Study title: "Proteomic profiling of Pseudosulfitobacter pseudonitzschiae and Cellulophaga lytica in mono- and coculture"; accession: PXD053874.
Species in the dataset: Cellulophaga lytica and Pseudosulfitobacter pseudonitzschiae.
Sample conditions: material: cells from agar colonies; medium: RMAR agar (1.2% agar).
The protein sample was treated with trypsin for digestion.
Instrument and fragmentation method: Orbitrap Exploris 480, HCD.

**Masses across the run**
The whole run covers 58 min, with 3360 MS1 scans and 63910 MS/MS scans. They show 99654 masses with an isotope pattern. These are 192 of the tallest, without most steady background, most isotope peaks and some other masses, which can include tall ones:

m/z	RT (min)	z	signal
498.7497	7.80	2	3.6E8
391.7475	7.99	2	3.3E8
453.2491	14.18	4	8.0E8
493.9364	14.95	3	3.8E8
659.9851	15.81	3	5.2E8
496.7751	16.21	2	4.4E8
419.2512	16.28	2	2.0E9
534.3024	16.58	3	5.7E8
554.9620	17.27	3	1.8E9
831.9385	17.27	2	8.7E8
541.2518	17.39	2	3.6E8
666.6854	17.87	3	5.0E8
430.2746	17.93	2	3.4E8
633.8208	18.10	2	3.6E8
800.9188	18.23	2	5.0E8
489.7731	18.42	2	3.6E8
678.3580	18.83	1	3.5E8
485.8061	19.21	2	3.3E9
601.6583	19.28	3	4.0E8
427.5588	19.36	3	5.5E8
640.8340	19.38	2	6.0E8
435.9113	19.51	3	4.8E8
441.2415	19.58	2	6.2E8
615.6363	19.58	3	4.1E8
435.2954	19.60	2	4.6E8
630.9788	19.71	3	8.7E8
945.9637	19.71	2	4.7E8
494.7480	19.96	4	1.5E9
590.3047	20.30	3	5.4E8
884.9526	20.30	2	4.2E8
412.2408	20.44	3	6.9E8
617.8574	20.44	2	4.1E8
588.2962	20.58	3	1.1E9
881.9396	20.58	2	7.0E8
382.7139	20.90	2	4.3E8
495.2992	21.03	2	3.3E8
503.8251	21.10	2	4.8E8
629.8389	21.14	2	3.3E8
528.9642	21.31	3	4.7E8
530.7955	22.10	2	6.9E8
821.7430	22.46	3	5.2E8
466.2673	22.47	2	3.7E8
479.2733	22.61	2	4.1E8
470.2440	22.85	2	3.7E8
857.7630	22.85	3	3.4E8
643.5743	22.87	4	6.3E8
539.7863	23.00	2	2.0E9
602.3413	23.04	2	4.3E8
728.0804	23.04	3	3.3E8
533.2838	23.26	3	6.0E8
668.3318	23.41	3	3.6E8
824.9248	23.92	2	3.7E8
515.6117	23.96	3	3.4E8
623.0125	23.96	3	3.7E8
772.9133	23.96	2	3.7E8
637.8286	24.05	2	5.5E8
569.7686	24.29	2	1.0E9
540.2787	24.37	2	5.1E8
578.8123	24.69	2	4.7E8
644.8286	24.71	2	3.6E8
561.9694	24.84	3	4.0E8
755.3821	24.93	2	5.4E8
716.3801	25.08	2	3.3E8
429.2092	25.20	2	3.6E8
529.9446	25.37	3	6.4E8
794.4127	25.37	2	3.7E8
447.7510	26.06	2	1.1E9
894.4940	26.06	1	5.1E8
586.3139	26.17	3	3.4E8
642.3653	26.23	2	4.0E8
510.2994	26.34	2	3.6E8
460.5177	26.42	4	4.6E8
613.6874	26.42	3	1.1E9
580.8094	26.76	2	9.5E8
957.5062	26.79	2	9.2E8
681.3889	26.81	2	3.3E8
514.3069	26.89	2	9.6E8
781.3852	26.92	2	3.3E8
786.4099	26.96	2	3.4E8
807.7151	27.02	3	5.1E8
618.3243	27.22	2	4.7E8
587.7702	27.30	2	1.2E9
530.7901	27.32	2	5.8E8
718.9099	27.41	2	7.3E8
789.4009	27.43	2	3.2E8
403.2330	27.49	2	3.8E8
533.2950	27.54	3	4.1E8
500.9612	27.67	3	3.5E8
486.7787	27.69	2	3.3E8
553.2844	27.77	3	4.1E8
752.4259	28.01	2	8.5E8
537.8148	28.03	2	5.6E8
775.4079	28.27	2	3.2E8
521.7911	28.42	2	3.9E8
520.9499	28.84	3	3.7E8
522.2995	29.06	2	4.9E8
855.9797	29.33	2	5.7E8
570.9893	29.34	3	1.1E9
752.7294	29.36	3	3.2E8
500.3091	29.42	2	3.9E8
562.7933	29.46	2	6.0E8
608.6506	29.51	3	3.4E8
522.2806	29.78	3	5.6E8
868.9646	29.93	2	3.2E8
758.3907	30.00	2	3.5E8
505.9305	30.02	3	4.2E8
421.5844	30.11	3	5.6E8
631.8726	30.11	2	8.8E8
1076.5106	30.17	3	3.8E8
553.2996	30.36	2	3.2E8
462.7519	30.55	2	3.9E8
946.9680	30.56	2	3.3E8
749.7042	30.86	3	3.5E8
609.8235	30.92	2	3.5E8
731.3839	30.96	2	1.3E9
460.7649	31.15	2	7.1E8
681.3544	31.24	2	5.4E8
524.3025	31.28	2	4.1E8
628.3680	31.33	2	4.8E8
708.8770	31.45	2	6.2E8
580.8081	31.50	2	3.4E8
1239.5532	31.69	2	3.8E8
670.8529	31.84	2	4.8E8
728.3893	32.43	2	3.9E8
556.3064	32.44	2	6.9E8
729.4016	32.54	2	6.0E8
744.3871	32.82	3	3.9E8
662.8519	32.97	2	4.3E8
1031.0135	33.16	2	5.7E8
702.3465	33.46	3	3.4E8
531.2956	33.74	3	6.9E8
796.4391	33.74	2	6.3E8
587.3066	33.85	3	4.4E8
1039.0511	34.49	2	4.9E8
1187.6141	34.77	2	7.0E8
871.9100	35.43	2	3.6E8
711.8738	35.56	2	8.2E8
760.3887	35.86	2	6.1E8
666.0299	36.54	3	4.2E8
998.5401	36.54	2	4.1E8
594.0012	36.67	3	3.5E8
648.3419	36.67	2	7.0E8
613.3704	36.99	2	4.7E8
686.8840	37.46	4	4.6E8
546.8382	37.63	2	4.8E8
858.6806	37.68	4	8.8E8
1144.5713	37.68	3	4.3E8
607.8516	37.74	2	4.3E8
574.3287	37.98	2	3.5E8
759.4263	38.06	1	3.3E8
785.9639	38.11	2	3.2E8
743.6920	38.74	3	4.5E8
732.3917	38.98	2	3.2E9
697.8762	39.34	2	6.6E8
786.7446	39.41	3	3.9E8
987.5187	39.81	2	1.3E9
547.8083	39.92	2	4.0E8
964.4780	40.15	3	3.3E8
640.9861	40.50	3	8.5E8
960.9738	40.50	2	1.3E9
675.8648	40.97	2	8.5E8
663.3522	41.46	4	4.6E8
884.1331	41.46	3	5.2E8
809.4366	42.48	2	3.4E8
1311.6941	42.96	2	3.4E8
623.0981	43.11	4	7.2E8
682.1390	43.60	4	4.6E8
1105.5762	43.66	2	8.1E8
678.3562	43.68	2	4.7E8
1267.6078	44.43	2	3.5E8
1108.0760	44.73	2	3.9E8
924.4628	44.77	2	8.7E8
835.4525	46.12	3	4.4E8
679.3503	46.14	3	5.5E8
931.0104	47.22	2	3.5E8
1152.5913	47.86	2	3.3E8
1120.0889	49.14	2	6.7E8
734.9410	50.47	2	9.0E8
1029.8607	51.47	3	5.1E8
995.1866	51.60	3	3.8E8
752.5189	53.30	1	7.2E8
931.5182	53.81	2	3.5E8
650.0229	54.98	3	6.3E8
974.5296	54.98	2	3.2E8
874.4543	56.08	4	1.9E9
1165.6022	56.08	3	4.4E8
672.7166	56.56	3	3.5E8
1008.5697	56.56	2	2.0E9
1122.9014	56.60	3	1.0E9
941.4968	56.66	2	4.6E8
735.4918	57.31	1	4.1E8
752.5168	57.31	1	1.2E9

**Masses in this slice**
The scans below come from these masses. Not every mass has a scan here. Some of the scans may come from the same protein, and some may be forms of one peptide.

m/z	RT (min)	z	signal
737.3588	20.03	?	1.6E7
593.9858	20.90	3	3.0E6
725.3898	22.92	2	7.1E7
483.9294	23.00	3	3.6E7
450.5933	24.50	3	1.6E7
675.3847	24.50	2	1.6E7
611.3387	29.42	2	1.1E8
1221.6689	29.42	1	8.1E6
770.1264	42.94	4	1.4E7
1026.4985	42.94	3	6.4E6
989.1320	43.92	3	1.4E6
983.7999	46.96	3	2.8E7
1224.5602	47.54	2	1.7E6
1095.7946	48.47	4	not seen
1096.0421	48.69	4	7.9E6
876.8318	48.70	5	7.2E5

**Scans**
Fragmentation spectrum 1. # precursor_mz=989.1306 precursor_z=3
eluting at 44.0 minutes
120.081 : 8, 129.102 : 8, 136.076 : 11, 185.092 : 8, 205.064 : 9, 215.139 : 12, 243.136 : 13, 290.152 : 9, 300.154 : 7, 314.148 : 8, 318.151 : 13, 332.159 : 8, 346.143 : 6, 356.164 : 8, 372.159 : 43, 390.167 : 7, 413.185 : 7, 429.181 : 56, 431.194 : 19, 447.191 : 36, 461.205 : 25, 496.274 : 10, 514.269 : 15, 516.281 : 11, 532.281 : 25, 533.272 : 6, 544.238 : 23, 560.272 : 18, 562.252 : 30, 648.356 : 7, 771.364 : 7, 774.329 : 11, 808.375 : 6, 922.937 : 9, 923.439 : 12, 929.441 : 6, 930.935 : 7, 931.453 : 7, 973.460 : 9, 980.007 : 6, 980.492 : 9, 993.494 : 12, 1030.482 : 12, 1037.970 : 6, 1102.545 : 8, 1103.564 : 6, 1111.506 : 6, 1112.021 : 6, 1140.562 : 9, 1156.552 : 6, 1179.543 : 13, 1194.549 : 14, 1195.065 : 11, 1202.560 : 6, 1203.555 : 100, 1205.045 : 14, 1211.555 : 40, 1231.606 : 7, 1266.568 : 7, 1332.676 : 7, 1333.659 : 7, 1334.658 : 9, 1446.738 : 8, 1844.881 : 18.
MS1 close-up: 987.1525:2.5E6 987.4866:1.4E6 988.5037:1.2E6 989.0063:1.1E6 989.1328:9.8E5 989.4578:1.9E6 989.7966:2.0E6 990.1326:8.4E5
Annotation: y8 (993.494), y9 (1140.562), y15 (1844.881), y15++ (922.937), y16++ (973.460), y17++ (1037.970), y18++ (1111.506), y20++ (1203.555), b2 (243.136), b3 (390.167), b4 (447.191), b5 (560.272), y1-H2O (129.102), y13-NH3++ (808.375), y20-H2O++ (1194.549), y20-NH3++ (1195.065), b3-H2O (372.159), b4-H2O (429.181), b5-CH4SO (496.274), a2 (215.139), a5 (532.281), int(PS) (185.092), int(M[Oxidation]G) (205.064), int(PSF-H2O) (314.148), int(LM[Oxidation]G) (318.151), int(PSF) (332.159), int(PSFE) (461.205), int(PSFET) (562.252), F immonium (120.081), Y immonium (136.076), y15++ M+1 (923.439)
Putative peptide: ELM[Oxidation]GIPSFETPDYSELFSEEKEMIK
Match confidence: probable
Protein: Butyryl-CoA dehydrogenase (Celly_2543, F0RIL6)

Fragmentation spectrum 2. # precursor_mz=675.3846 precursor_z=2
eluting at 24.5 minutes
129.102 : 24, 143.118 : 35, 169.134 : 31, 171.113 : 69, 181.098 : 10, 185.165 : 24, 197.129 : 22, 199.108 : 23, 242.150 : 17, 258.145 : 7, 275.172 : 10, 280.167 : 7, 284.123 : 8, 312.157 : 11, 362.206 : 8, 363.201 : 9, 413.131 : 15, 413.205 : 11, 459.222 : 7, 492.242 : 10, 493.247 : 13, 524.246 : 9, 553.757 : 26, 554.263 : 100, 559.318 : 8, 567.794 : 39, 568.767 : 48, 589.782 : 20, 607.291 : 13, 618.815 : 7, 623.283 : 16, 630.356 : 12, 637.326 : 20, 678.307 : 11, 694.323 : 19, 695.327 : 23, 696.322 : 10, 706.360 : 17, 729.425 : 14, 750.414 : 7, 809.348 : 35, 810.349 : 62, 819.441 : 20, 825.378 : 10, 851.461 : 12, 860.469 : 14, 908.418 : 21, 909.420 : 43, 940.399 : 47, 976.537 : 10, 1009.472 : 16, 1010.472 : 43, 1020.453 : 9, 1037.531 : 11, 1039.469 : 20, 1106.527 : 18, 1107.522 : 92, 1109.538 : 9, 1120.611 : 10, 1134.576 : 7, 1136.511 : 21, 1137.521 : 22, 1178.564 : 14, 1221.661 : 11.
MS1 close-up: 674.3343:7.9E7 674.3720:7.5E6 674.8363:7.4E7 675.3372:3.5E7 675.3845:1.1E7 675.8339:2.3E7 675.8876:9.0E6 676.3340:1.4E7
Annotation: y2 (275.172), y6 (559.318), y6++ (280.167), y7 (630.356), y8 (729.425), y9 (860.469), y11 (1120.611), y12 (1221.661), b10 (976.537), y1-H2O (129.102), y2-NH3 (258.145)
Putative peptide: KTFLMVAGGAVQK
Match confidence: probable
Protein: Butyryl-CoA dehydrogenase (Celly_2543, F0RIL6)
Likely also present: GIAPTVDAMESTR, charge 2, m/z 674.34; its peaks: b2 (171.113), b3 (242.150), y3 (363.201), y4 (492.242), y5 (623.283), y6 (694.323), y7 (809.348), y8 (908.418)

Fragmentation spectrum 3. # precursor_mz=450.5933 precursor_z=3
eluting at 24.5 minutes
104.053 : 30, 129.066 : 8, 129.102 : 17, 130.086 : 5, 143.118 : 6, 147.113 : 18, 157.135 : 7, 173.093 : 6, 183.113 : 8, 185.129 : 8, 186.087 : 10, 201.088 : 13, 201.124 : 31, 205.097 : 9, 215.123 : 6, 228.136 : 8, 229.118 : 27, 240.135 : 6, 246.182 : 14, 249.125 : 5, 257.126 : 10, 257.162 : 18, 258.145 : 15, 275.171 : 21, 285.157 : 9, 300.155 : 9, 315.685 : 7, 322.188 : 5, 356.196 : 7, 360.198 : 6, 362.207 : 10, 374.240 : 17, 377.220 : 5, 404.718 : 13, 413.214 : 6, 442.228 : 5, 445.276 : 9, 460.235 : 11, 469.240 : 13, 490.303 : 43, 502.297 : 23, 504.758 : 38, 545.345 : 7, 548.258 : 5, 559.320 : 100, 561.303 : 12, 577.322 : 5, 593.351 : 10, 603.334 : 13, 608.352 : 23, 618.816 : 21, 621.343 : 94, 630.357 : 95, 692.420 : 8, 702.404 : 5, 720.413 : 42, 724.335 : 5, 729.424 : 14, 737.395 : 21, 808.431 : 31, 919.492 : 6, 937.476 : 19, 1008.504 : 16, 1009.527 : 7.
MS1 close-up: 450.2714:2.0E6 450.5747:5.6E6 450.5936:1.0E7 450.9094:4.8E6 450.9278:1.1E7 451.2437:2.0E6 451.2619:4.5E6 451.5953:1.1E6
Same neutral mass as scan 2, at another charge and at about the same time. The peaks in common include scan 2's y2, y6, y7 and y8.
Annotation: y1 (147.113), y2 (275.171), y3 (374.240), y4 (445.276), y5 (502.297), y6 (559.320), y7 (630.357), y7++ (315.685), y8 (729.424), b3 (377.220), b4 (490.303), b5 (621.343), b6 (720.413), y1-H2O (129.102), y1-NH3 (130.086), y2-H2O (257.162), y2-NH3 (258.145), b5-H2O (603.334), b6-H2O (702.404), a5 (593.351), a6 (692.420), int(AG) (129.066), int(AGG) (186.087), int(VQ) (228.136), int(TF) (249.125), int(AGGA) (257.126), int(VAGG) (285.157), int(GAVQ) (356.196), int(TFL) (362.207), M immonium (104.053)
Putative peptide: KTFLMVAGGAVQK
Match confidence: confident
Protein: Butyryl-CoA dehydrogenase (Celly_2543, F0RIL6)

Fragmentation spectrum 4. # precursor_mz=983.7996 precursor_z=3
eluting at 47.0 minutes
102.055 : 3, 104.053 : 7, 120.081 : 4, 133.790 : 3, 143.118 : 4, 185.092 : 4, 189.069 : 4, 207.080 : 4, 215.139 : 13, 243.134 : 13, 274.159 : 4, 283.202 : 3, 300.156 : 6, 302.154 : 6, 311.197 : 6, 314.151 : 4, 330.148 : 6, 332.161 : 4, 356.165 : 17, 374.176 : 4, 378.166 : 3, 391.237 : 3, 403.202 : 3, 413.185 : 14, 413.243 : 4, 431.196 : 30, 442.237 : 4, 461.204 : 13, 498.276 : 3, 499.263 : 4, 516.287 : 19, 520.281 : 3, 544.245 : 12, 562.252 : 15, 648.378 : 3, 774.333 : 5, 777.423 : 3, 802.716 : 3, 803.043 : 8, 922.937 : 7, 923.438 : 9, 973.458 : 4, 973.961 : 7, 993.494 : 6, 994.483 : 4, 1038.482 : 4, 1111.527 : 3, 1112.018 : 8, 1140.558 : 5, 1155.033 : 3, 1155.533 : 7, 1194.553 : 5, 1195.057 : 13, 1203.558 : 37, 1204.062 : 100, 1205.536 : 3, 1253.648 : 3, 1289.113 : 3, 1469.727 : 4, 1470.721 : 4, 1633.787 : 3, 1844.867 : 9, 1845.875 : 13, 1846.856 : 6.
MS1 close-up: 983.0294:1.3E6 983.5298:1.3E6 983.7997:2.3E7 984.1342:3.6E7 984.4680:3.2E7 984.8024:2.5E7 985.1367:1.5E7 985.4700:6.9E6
Against scan 1, the neutral mass is about 15.99 Da lighter. Shared peaks include that scan's b2, y8, y9, y15, y15++, y16++, y18++ and y20++. Shifted by that mass: that scan's b3 to 374.176, b4 to 431.196.
Annotation: y3 (391.237), y4 (520.281), y5 (648.378), y6 (777.423), y8 (993.494), y9 (1140.558), y10 (1253.648), y12 (1469.727), y15 (1844.867), y15++ (922.937), y16++ (973.458), y18++ (1111.527), y19++ (1155.033), y20++ (1203.558), b2 (243.134), b3 (374.176), b4 (431.196), y20-H2O++ (1194.553), y20-NH3++ (1195.057), b3-H2O (356.165), b4-H2O (413.185), a1 (102.055), a2 (215.139), a4 (403.202), int(LMG) (302.154), int(PSF-H2O) (314.151), int(PSF) (332.161), int(FET) (378.166), int(PSFE) (461.204), int(PSFET) (562.252), M immonium (104.053), F immonium (120.081), y15++ M+1 (923.438), y16++ M+1 (973.961), y19++ M+1 (1155.533), y20++ M+1 (1204.062), y12 M+1 (1470.721), y15 M+1 (1845.875)
Putative peptide: ELMGIPSFETPDYSELFSEEKEMIK
Match confidence: confident
Protein: Butyryl-CoA dehydrogenase (Celly_2543, F0RIL6)

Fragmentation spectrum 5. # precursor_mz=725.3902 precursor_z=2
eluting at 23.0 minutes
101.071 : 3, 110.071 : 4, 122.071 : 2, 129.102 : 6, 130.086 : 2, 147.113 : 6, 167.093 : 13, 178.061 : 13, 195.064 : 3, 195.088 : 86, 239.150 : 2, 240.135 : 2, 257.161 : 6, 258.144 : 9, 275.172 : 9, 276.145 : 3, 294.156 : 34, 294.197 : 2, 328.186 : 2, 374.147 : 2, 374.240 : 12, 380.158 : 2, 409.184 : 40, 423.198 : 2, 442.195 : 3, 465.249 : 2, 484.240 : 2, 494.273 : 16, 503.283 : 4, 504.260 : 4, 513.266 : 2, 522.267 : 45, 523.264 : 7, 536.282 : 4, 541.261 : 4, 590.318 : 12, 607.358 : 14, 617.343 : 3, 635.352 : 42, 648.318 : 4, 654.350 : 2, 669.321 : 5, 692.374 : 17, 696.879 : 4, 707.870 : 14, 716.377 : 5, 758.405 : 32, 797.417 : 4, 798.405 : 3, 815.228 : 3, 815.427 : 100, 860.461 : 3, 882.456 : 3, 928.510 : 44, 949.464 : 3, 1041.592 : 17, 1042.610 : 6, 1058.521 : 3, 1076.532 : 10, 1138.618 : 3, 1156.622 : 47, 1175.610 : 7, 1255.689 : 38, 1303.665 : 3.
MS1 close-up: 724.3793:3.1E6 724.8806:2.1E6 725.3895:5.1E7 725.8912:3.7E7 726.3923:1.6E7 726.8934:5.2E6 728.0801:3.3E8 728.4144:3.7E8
Annotation: y1 (147.113), y2 (275.172), y3 (374.240), y4 (503.283), y5 (590.318), y7 (758.405), y8 (815.427), y9 (928.510), y10 (1041.592), y11 (1156.622), y12 (1255.689), y13++ (696.879), b2 (195.088), b3 (294.156), b4 (409.184), b5 (522.267), b6 (635.352), b7 (692.374), b9 (860.461), b11 (1076.532), b12 (1175.610), b13 (1303.665), y1-H2O (129.102), y1-NH3 (130.086), y2-H2O (257.161), y2-NH3 (258.144), y8-H2O (797.417), y8-NH3 (798.405), y11-H2O (1138.618), b3-H2O (276.145), b5-H2O (504.260), b6-H2O (617.343), b10-H2O++ (465.249), b11-H2O (1058.521), a2 (167.093), a5 (494.273), a6 (607.358), precursor-H2O++ (716.377), int(VDL) (328.186), int(PASEV) (484.240), Q immonium (101.071), H immonium (110.071)
Putative peptide: GHVDLLGPASEVQK
Match confidence: confident
Protein: Butyryl-CoA dehydrogenase (Celly_2543, F0RIL6)

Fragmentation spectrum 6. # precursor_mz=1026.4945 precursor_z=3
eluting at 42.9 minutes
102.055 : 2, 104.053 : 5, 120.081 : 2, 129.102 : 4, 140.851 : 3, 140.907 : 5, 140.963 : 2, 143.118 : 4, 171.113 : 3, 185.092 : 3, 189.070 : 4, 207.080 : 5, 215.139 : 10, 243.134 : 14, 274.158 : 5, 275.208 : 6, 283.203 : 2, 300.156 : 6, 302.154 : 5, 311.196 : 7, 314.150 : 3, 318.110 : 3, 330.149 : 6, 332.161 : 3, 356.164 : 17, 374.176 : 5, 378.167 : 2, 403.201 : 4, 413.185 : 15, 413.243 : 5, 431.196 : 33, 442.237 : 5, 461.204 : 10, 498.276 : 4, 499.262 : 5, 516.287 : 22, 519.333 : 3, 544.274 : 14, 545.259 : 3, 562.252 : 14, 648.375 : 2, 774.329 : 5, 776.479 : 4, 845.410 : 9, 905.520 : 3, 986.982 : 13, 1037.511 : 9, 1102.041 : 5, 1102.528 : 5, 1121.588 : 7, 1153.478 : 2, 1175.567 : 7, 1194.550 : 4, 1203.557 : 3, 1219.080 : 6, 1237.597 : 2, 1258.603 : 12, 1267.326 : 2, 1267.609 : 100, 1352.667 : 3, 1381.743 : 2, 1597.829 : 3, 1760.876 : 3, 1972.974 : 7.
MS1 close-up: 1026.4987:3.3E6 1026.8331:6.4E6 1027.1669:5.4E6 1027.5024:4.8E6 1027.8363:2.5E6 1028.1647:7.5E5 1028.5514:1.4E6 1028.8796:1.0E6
Compared with scan 4, this peptide measures about 128.08 Da heavier. Shared peaks include that scan's b2, b3 and b4. Moved by the same mass: that scan's y3 to 519.333 (y4 here), y4 to 648.375 (y5 here), y5 to 776.479 (y6 here), y6 to 905.520 (y7 here), y8 to 1121.588 (y9 here).
Annotation: y2 (275.208), y4 (519.333), y5 (648.375), y6 (776.479), y7 (905.520), y9 (1121.588), y11 (1381.743), y13 (1597.829), y14 (1760.876), y16 (1972.974), y16++ (986.982), y17++ (1037.511), y18++ (1102.041), y19++ (1175.567), y20++ (1219.080), y21++ (1267.609), y23++ (1352.667), b2 (243.134), b3 (374.176), b4 (431.196), b5 (544.274), y1-H2O (129.102), y21-H2O++ (1258.603), b3-H2O (356.164), b4-H2O (413.185), a1 (102.055), a2 (215.139), a4 (403.201), a5 (516.287), int(GI-CO) (143.118), int(GI) (171.113), int(PS) (185.092), int(MG) (189.070), int(LMG) (302.154), int(PSF-H2O) (314.150), int(PSF) (332.161), int(FET) (378.167), int(PSFE) (461.204), int(PSFET) (562.252), M immonium (104.053), F immonium (120.081)
Putative peptide: ELMGIPSFETPDYSELFSEEKEMIKK
Match confidence: confident
Protein: Butyryl-CoA dehydrogenase (Celly_2543, F0RIL6)

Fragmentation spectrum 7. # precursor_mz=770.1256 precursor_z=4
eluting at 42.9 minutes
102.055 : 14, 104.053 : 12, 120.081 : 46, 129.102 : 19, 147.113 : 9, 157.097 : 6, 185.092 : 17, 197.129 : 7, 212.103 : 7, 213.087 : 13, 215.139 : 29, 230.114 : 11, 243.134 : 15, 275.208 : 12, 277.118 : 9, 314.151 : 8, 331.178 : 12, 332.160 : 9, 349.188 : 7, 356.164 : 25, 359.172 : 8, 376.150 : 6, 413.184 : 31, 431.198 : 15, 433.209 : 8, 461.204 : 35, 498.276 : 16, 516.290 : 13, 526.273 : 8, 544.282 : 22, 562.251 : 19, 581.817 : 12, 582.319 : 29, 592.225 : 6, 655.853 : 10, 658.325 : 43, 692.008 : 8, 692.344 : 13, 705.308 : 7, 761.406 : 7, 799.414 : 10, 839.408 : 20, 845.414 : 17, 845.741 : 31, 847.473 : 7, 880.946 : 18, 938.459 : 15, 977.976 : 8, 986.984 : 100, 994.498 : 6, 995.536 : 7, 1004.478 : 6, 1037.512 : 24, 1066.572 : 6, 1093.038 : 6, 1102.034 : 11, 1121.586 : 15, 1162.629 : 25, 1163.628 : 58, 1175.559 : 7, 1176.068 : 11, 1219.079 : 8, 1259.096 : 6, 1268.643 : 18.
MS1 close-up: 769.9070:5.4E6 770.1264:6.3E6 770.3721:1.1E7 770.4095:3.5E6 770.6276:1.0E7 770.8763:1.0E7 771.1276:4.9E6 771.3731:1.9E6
Same neutral mass as scan 6, at another charge and at about the same time. Recurring here: scan 6's b5, y2, y9, y16++, y17++, y18++, y19++ and y20++.
Annotation: y1 (147.113), y2 (275.208), y9 (1121.586), y10 (1268.643), y13++ (799.414), y14++ (880.946), y15++ (938.459), y16++ (986.984), y16+++ (658.325), y17++ (1037.512), y17+++ (692.008), y18++ (1102.034), y19++ (1175.559), y20++ (1219.079), y21+++ (845.414), b2 (243.134), b4 (431.198), b5 (544.282), b9 (1004.478), y1-H2O (129.102), y16-H2O++ (977.976), y18-H2O++ (1093.038), y21-NH3++ (1259.096), b3-H2O (356.164), b4-H2O (413.184), b5-H2O (526.273), a1 (102.055), a2 (215.139), a5 (516.290), int(PS-CO) (157.097), int(PS) (185.092), int(PD) (213.087), int(FE) (277.118), int(PSF-H2O) (314.151), int(PSF) (332.160), int(PDY) (376.150), int(PSFE) (461.204), int(PSFET) (562.251), int(PDYSE) (592.225), int(PDYSEL) (705.308), M immonium (104.053), F immonium (120.081), y17+++ M+1 (692.344), y21+++ M+1 (845.741), y19++ M+1 (1176.068)
Putative peptide: ELMGIPSFETPDYSELFSEEKEMIKK
Match confidence: confident
Protein: Butyryl-CoA dehydrogenase (Celly_2543, F0RIL6)

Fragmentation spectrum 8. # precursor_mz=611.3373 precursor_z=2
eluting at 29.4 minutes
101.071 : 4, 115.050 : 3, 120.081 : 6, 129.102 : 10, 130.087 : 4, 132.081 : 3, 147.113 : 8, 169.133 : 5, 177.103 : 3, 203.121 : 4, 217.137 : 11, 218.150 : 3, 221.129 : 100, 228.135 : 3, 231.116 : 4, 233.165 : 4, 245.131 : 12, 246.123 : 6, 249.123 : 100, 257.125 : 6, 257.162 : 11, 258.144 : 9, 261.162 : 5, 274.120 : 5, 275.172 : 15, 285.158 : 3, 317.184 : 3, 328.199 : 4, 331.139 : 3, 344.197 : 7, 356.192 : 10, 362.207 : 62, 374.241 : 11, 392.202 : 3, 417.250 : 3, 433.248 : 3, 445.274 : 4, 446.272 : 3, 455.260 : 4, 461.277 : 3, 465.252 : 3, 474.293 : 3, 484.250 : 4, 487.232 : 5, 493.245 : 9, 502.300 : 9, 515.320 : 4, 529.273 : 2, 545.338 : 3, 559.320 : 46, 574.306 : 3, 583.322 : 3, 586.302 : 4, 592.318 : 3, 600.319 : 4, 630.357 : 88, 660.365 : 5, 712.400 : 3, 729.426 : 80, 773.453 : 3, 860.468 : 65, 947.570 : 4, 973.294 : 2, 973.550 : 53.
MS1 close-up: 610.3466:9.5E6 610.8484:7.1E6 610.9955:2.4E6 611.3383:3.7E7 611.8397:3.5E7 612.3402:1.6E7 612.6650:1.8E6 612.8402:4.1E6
Compared with scan 2, the neutral mass is about 128.09 Da lighter. The peaks in common include scan 2's y2, y6, y7, y8 and y9.
Annotation: y1 (147.113), y2 (275.172), y3 (374.241), y4 (445.274), y5 (502.300), y6 (559.320), y7 (630.357), y8 (729.426), y9 (860.468), y10 (973.550), b2 (249.123), b3 (362.207), b4 (493.245), b5 (592.318), y1-H2O (129.102), y1-NH3 (130.087), y2-H2O (257.162), y2-NH3 (258.144), y8-NH3 (712.400), b2-H2O (231.116), b3-H2O (344.197), b5-H2O (574.306), a2 (221.129), a4 (465.252), int(GG) (115.050), int(LM-CO) (217.137), int(VQ) (228.135), int(FL-CO) (233.165), int(LM) (245.131), int(AGGA) (257.125), int(FL) (261.162), int(VAGG) (285.158), int(GAVQ) (356.192), int(FLM) (392.202), Q immonium (101.071), F immonium (120.081)
Putative peptide: TFLMVAGGAVQK
Match confidence: confident
Protein: Butyryl-CoA dehydrogenase (Celly_2543, F0RIL6)
Likely also present: AEMVKDDAVVIDVGITR, charge 3, m/z 610.99; its peaks: y4 (446.272), y5 (545.338), y6 (660.365), y7 (773.453)

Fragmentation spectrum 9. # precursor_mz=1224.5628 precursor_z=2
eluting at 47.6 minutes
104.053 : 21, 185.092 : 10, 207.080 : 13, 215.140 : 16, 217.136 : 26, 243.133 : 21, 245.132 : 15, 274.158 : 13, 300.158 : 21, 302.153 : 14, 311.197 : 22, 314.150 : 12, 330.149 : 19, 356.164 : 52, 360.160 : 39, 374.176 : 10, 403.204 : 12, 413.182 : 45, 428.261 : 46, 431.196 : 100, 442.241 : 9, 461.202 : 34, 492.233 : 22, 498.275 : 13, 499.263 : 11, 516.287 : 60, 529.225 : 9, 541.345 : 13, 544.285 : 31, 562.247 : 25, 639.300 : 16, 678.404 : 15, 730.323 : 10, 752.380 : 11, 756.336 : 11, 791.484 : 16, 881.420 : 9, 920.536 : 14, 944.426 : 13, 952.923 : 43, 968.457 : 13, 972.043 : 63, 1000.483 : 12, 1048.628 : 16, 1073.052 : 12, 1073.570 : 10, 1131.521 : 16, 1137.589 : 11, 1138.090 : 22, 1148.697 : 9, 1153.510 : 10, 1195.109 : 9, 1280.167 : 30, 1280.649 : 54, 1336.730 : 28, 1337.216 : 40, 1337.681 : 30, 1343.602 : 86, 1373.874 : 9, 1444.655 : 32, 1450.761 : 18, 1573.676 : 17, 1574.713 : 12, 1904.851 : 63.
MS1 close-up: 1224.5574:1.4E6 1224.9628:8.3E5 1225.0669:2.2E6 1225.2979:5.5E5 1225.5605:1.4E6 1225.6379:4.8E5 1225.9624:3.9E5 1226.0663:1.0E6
Compared with scan 4, the neutral mass is about 501.27 Da lighter. The peaks in common include that scan's b2, b3 and b4. Moved by the same mass: scan 4's y8 to 492.233 (y4 here), y9 to 639.300 (y5 here), y10 to 752.380 (y6 here), y12 to 968.457 (y8 here), y15 to 1343.602 (y11 here).
Annotation: y4 (492.233), y5 (639.300), y6 (752.380), y7 (881.420), y8 (968.457), y9 (1131.521), y11 (1343.602), y12 (1444.655), y13 (1573.676), y16 (1904.851), y16++ (952.923), b2 (243.133), b3 (374.176), b4 (431.196), b5 (544.285), y16-NH3++ (944.426), b3-H2O (356.164), b4-H2O (413.182), a2 (215.140), a4 (403.204), a5 (516.287), int(PS) (185.092), int(LMG) (302.153), int(PSFE) (461.202), int(PSFET) (562.247), M immonium (104.053)
Putative peptide: ELMGIPSFETPDYSELFSEEK
Match confidence: confident
Protein: Butyryl-CoA dehydrogenase (Celly_2543, F0RIL6)
Likely also present: MIDIDNANILGLDESDPNGADDIIVKELHLPVGR, charge 3, m/z 1224.63; its peaks: b2 (245.132), b3 (360.160), y4 (428.261), y5 (541.345), y6 (678.404), y7 (791.484), y8 (920.536), b9 (1000.483), y9 (1048.628), y12 (1373.874)

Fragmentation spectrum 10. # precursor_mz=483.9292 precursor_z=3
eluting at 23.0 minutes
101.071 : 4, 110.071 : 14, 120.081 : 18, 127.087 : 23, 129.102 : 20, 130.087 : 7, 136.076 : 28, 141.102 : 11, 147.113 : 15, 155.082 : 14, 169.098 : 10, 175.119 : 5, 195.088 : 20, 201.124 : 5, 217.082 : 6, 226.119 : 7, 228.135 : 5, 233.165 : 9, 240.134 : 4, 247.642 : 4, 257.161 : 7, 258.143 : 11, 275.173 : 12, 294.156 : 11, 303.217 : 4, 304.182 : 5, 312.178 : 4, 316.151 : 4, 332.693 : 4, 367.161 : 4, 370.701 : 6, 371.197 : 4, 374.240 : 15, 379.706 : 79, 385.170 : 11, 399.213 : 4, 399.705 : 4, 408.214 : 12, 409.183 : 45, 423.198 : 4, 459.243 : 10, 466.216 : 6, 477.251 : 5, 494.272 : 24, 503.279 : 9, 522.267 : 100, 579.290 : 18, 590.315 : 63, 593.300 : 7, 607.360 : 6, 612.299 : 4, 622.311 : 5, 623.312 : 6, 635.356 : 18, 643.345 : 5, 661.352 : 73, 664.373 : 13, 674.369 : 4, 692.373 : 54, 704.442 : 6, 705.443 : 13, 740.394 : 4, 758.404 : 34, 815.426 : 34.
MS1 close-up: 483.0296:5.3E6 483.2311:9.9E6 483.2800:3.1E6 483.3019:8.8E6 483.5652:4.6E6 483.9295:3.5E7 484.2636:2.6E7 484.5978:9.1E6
The same neutral mass as scan 5, in a different charge state and at about the same time. Recurring here: that scan's b7, y1, y2, y3, y4, y5, y7 and y8.
Annotation: y1 (147.113), y2 (275.173), y3 (374.240), y4 (503.279), y5 (590.315), y6 (661.352), y7 (758.404), y7++ (379.706), y8 (815.426), y8++ (408.214), b2 (195.088), b3 (294.156), b4 (409.183), b5 (522.267), b6 (635.356), b7 (692.373), y1-H2O (129.102), y1-NH3 (130.087), y2-H2O (257.161), y2-NH3 (258.143), y6-H2O (643.345), y7-H2O (740.394), y7-H2O++ (370.701), y8-H2O++ (399.213), y8-NH3++ (399.705), b7-H2O (674.369), a5 (494.272), a6 (607.360), a7 (664.373), int(GP-CO) (127.087), int(PA-CO) (141.102), int(GP) (155.082), int(PA) (169.098), int(SE) (217.082), int(GPA) (226.119), int(VQ) (228.135), int(SEV) (316.151), int(PASE) (385.170), int(PASEVQ) (612.299), Q immonium (101.071), H immonium (110.071)
Putative peptide: GHVDLLGPASEVQK
Match confidence: confident
Protein: Butyryl-CoA dehydrogenase (Celly_2543, F0RIL6)

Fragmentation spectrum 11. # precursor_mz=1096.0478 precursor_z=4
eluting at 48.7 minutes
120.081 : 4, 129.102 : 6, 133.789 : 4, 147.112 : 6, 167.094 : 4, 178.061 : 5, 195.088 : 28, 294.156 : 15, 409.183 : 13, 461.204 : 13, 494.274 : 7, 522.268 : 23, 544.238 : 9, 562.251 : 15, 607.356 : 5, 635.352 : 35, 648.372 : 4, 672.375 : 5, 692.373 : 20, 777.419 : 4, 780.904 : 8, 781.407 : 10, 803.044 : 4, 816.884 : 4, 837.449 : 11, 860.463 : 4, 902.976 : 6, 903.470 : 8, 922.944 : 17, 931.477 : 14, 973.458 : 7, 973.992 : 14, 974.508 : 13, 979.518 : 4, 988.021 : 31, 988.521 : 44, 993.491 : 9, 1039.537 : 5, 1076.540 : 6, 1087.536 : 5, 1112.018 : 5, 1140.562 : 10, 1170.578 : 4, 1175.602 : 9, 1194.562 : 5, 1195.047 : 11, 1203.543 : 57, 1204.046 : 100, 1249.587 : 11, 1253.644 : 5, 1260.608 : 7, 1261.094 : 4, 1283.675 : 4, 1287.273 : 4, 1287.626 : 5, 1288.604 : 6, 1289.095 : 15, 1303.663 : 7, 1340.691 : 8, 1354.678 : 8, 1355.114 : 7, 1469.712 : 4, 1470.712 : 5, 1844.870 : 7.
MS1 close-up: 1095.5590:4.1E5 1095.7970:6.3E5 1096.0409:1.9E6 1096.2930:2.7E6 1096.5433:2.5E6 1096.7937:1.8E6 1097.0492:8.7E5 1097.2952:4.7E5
Annotation: y1 (147.112), y5 (648.372), y6 (777.419), y8 (993.491), y9 (1140.562), y10 (1253.644), y12 (1469.712), y15 (1844.870), y15++ (922.944), y16++ (973.458), y22++ (1288.604), b2 (195.088), b3 (294.156), b4 (409.183), b5 (522.268), b6 (635.352), b7 (692.373), b9 (860.463), b11 (1076.540), b12 (1175.602), b13 (1303.663), b15++ (780.904), b16++ (837.449), b17++ (902.976), b18++ (931.477), b19++ (988.021), b35+++ (1287.626), y1-H2O (129.102), y20-H2O++ (1194.562), y20-NH3++ (1195.047), a2 (167.094), a5 (494.274), a6 (607.356), int(PSFE) (461.204), int(PSFET) (562.251), F immonium (120.081), b15++ M+1 (781.407), b19++ M+1 (988.521), y22++ M+1 (1289.095), y12 M+1 (1470.712)
Putative peptide: GHVDLLGPASEVQKELMGIPSFETPDYSELFSEEKEMIK picked at isotope +1
Match confidence: probable
Protein: Butyryl-CoA dehydrogenase (Celly_2543, F0RIL6)

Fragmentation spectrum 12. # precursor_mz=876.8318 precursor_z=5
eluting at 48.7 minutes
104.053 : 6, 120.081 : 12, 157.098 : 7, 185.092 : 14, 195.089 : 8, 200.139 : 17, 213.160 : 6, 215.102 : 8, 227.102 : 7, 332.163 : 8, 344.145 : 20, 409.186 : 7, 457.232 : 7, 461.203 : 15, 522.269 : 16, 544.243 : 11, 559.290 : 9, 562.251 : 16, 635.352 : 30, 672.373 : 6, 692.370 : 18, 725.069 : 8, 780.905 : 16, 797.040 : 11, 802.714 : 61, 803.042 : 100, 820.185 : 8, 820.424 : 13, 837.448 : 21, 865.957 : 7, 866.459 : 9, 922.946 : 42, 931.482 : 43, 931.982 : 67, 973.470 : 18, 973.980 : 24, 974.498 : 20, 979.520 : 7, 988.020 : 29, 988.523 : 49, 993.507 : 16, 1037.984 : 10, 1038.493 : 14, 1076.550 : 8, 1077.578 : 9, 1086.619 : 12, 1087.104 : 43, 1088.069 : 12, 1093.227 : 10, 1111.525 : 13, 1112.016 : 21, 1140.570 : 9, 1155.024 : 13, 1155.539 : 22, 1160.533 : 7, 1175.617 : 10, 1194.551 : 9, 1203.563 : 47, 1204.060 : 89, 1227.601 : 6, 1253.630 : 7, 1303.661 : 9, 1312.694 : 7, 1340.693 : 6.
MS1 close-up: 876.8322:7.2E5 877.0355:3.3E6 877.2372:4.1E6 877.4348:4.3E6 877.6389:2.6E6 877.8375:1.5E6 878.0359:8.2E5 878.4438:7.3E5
Relative to scan 4, this peptide measures about 1430.75 Da heavier. Recurring here: that scan's y8, y9, y10, y15++, y16++, y18++, y19++ and y20++.
Annotation: y8 (993.507), y9 (1140.570), y10 (1253.630), y15++ (922.946), y16++ (973.470), y17++ (1037.984), y18++ (1111.525), y19++ (1155.024), y20++ (1203.563), y20+++ (802.714), b2 (195.089), b4 (409.186), b5 (522.269), b6 (635.352), b7 (692.370), b11 (1076.550), b12 (1175.617), b13 (1303.661), b15++ (780.905), b16++ (837.448), b18++ (931.482), b19++ (988.020), y20-H2O++ (1194.551), b19-NH3++ (979.520), int(PS-CO) (157.098), int(PS) (185.092), int(VD) (215.102), int(PSF) (332.163), int(PSFE) (461.203), int(PSFET) (562.251), M immonium (104.053), F immonium (120.081), y20+++ M+1 (803.042), b18++ M+1 (931.982), y16++ M+1 (973.980), b19++ M+1 (988.523), y17++ M+1 (1038.493), y20++ M+1 (1204.060)
Putative peptide: GHVDLLGPASEVQKELMGIPSFETPDYSELFSEEKEMIK
Match confidence: confident
Protein: Butyryl-CoA dehydrogenase (Celly_2543, F0RIL6)

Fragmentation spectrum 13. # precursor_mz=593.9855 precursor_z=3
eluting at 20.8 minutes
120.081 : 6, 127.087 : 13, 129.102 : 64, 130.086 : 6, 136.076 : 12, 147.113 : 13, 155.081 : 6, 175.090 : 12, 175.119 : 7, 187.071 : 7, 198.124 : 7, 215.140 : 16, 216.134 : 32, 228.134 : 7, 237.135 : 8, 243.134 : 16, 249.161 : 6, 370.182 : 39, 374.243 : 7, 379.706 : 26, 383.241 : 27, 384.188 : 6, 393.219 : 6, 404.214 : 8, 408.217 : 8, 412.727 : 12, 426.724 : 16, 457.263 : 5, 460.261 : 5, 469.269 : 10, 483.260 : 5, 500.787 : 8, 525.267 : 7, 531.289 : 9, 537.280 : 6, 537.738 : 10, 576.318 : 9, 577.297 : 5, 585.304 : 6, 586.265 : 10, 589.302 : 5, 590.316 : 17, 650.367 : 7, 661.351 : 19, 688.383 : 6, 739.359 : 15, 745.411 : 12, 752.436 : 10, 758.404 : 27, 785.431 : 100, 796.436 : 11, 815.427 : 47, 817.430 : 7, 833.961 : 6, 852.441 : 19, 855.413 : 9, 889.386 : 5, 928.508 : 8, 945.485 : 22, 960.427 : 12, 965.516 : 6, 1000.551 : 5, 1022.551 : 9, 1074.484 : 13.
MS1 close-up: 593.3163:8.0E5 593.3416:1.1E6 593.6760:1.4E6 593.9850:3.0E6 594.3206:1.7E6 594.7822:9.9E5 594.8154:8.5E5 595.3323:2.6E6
Relative to scan 5, this peptide measures about 330.17 Da heavier. Shared peaks include that scan's y1, y3, y5, y7, y8 and y9. Moved by the same mass: that scan's b2 to 525.267 (b5 here), b4 to 739.359 (b7 here), b5 to 852.441 (b8 here), b6 to 965.516 (b9 here), b7 to 1022.551 (b10 here).
Annotation: y1 (147.113), y3 (374.243), y5 (590.316), y6 (661.351), y7 (758.404), y7++ (379.706), y8 (815.427), y8++ (408.217), y9 (928.508), b5 (525.267), b7 (739.359), b7++ (370.182), b8 (852.441), b8++ (426.724), b9 (965.516), b9++ (483.260), b10 (1022.551), b16++ (817.430), y1-H2O (129.102), y1-NH3 (130.086), a2 (175.090)
Putative peptide: AMKGHVDLLGPASEVQK
Match confidence: confident
Protein: Butyryl-CoA dehydrogenase (Celly_2543, F0RIL6)

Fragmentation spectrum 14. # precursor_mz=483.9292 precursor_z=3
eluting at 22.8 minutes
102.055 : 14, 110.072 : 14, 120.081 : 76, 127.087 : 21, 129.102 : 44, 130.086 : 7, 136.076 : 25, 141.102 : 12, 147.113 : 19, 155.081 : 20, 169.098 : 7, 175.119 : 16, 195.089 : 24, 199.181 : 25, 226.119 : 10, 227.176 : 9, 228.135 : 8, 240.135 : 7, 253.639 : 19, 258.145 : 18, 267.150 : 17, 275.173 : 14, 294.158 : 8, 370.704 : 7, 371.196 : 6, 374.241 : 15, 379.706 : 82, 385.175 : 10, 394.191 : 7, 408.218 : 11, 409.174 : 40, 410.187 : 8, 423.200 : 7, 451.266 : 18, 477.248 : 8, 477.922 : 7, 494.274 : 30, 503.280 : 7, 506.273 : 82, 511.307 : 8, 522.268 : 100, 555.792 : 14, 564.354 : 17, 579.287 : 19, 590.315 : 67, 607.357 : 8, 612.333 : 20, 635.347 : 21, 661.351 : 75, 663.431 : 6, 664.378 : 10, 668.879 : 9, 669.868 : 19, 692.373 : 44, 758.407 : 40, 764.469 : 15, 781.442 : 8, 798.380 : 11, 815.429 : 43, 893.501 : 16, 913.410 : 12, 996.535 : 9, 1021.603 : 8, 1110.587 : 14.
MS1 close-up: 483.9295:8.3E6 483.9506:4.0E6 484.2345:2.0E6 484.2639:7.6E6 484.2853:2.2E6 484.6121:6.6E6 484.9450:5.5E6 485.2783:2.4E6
Same precursor as scan 10 and at about the same time. Shared peaks include that scan's y3, y4, y5, y6, y7, y7++, y8 and y8++.
Annotation: y1 (147.113), y2 (275.173), y3 (374.241), y4 (503.280), y5 (590.315), y6 (661.351), y7 (758.407), y7++ (379.706), y8 (815.429), y8++ (408.218), b2 (195.089), b3 (294.158), b5 (522.268), b6 (635.347), b7 (692.373), y1-H2O (129.102), y1-NH3 (130.086), y2-NH3 (258.145), y7-H2O++ (370.704), y7-NH3++ (371.196), a5 (494.274), a6 (607.357), a7 (664.378), precursor-H2O+++ (477.922), int(GP-CO) (127.087), int(PA-CO) (141.102), int(GP) (155.081), int(PA) (169.098), int(LL-CO) (199.181), int(GPA) (226.119), int(LL) (227.176), int(VQ) (228.135), int(PASE) (385.175), E immonium (102.055), H immonium (110.072)
Putative peptide: GHVDLLGPASEVQK
Match confidence: confident
Protein: Butyryl-CoA dehydrogenase (Celly_2543, F0RIL6)
Likely also present: ISTEKETVIYIR, charge 3, m/z 484.61; its peaks: y1 (175.119), y3 (451.266), y4 (564.354), y6 (764.469), y8 (1021.603)

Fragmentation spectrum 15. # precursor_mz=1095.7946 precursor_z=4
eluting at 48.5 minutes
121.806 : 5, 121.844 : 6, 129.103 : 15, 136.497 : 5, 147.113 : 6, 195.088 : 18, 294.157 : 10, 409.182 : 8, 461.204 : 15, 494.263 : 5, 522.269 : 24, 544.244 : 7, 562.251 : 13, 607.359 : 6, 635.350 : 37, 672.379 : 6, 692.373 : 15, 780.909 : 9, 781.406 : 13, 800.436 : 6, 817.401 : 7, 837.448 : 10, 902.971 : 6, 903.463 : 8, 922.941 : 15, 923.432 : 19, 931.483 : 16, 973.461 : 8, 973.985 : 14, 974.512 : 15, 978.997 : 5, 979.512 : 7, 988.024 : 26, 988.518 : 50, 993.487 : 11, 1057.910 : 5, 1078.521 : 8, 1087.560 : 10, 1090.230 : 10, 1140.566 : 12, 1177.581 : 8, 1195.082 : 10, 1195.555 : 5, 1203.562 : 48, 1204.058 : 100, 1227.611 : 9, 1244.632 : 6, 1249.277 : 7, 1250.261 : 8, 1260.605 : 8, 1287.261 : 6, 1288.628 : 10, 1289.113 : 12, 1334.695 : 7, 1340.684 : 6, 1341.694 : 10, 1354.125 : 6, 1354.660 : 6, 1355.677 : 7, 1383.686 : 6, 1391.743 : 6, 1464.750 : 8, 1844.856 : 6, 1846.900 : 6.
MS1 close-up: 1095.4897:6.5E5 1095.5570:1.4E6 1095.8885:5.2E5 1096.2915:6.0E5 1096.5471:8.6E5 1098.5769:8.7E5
The same neutral mass as scan 12, in a different charge state and at about the same time. Shared peaks include scan 12's b16++, b18++, b19++, y8, y9, y15++, y16++ and y20++.
Annotation: y1 (147.113), y8 (993.487), y9 (1140.566), y15 (1844.856), y15++ (922.941), y16++ (973.461), y20++ (1203.562), y22++ (1288.628), y23++ (1354.125), y33+++ (1249.277), b2 (195.088), b3 (294.157), b4 (409.182), b5 (522.269), b6 (635.350), b7 (692.373), b15++ (780.909), b16++ (837.448), b17++ (902.971), b18++ (931.483), b19++ (988.024), y1-H2O (129.103), b19-NH3++ (979.512), a6 (607.359), int(PSFE) (461.204), int(PSFET) (562.251), b15++ M+1 (781.406), b19++ M+1 (988.518), y20++ M+1 (1204.058)
Putative peptide: GHVDLLGPASEVQKELMGIPSFETPDYSELFSEEKEMIK
Match confidence: probable
Protein: Butyryl-CoA dehydrogenase (Celly_2543, F0RIL6)

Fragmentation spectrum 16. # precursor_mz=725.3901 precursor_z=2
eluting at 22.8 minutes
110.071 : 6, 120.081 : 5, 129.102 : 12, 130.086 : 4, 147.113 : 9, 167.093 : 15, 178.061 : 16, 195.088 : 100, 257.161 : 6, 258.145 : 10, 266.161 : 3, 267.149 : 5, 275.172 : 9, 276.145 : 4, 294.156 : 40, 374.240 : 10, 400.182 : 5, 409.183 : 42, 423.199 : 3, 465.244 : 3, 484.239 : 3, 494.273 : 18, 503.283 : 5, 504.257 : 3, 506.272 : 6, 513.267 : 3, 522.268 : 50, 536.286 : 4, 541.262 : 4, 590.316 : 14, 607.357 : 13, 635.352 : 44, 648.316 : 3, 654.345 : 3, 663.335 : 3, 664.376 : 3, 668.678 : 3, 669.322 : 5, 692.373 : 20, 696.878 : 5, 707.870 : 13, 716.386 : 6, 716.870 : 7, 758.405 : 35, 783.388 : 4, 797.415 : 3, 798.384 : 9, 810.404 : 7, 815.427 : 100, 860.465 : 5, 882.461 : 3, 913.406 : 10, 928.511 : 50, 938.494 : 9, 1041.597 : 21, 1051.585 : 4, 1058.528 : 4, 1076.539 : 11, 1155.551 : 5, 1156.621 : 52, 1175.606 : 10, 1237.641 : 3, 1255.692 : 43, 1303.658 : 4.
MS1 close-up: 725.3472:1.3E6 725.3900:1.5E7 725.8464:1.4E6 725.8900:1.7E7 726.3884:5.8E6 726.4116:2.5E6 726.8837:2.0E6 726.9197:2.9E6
The same neutral mass as scan 10, at another charge and at about the same time. Shared peaks include scan 10's b7, y1, y2, y3, y4, y5, y7 and y8.
Annotation: y1 (147.113), y2 (275.172), y3 (374.240), y4 (503.283), y5 (590.316), y7 (758.405), y8 (815.427), y9 (928.511), y10 (1041.597), y11 (1156.621), y12 (1255.692), y13++ (696.878), b2 (195.088), b3 (294.156), b4 (409.183), b5 (522.268), b6 (635.352), b7 (692.373), b9 (860.465), b11 (1076.539), b12 (1175.606), b13 (1303.658), y1-H2O (129.102), y1-NH3 (130.086), y2-H2O (257.161), y2-NH3 (258.145), y8-H2O (797.415), b3-H2O (276.145), b5-H2O (504.257), b10-H2O++ (465.244), b11-H2O (1058.528), a2 (167.093), a3 (266.161), a5 (494.273), a6 (607.357), a7 (664.376), precursor-H2O++ (716.386), precursor-NH3++ (716.870), int(PASEV) (484.239), H immonium (110.071)
Putative peptide: GHVDLLGPASEVQK
Match confidence: confident
Protein: Butyryl-CoA dehydrogenase (Celly_2543, F0RIL6)

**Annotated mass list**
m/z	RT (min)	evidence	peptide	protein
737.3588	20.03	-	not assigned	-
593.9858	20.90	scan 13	AMKGHVDLLGPASEVQK	Butyryl-CoA dehydrogenase (F0RIL6)
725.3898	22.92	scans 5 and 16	GHVDLLGPASEVQK	Butyryl-CoA dehydrogenase (F0RIL6)
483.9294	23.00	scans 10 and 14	GHVDLLGPASEVQK	Butyryl-CoA dehydrogenase (F0RIL6)
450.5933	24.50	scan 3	KTFLMVAGGAVQK	Butyryl-CoA dehydrogenase (F0RIL6)
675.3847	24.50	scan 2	KTFLMVAGGAVQK	Butyryl-CoA dehydrogenase (F0RIL6)
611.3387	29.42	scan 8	TFLMVAGGAVQK	Butyryl-CoA dehydrogenase (F0RIL6)
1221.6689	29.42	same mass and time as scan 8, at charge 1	TFLMVAGGAVQK	Butyryl-CoA dehydrogenase (F0RIL6)
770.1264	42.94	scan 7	ELMGIPSFETPDYSELFSEEKEMIKK	Butyryl-CoA dehydrogenase (F0RIL6)
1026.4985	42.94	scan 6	ELMGIPSFETPDYSELFSEEKEMIKK	Butyryl-CoA dehydrogenase (F0RIL6)
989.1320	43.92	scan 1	ELM[Oxidation]GIPSFETPDYSELFSEEKEMIK	Butyryl-CoA dehydrogenase (F0RIL6)
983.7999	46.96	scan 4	ELMGIPSFETPDYSELFSEEKEMIK	Butyryl-CoA dehydrogenase (F0RIL6)
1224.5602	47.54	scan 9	ELMGIPSFETPDYSELFSEEK	Butyryl-CoA dehydrogenase (F0RIL6)
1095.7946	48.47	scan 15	GHVDLLGPASEVQKELMGIPSFETPDYSELFSEEKEMIK	Butyryl-CoA dehydrogenase (F0RIL6)
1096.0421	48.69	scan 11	GHVDLLGPASEVQKELMGIPSFETPDYSELFSEEKEMIK picked at isotope +1	Butyryl-CoA dehydrogenase (F0RIL6)
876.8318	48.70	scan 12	GHVDLLGPASEVQKELMGIPSFETPDYSELFSEEKEMIK	Butyryl-CoA dehydrogenase (F0RIL6)

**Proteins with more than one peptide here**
- Scans 1, 2, 3, 4, 5, 6, 7, 8, 9, 10, 11, 12, 13, 14, 15 and 16: 8 peptides of Butyryl-CoA dehydrogenase (Celly_2543, F0RIL6). These scans cover residues 428-470 and 473-485 of its 602 residues.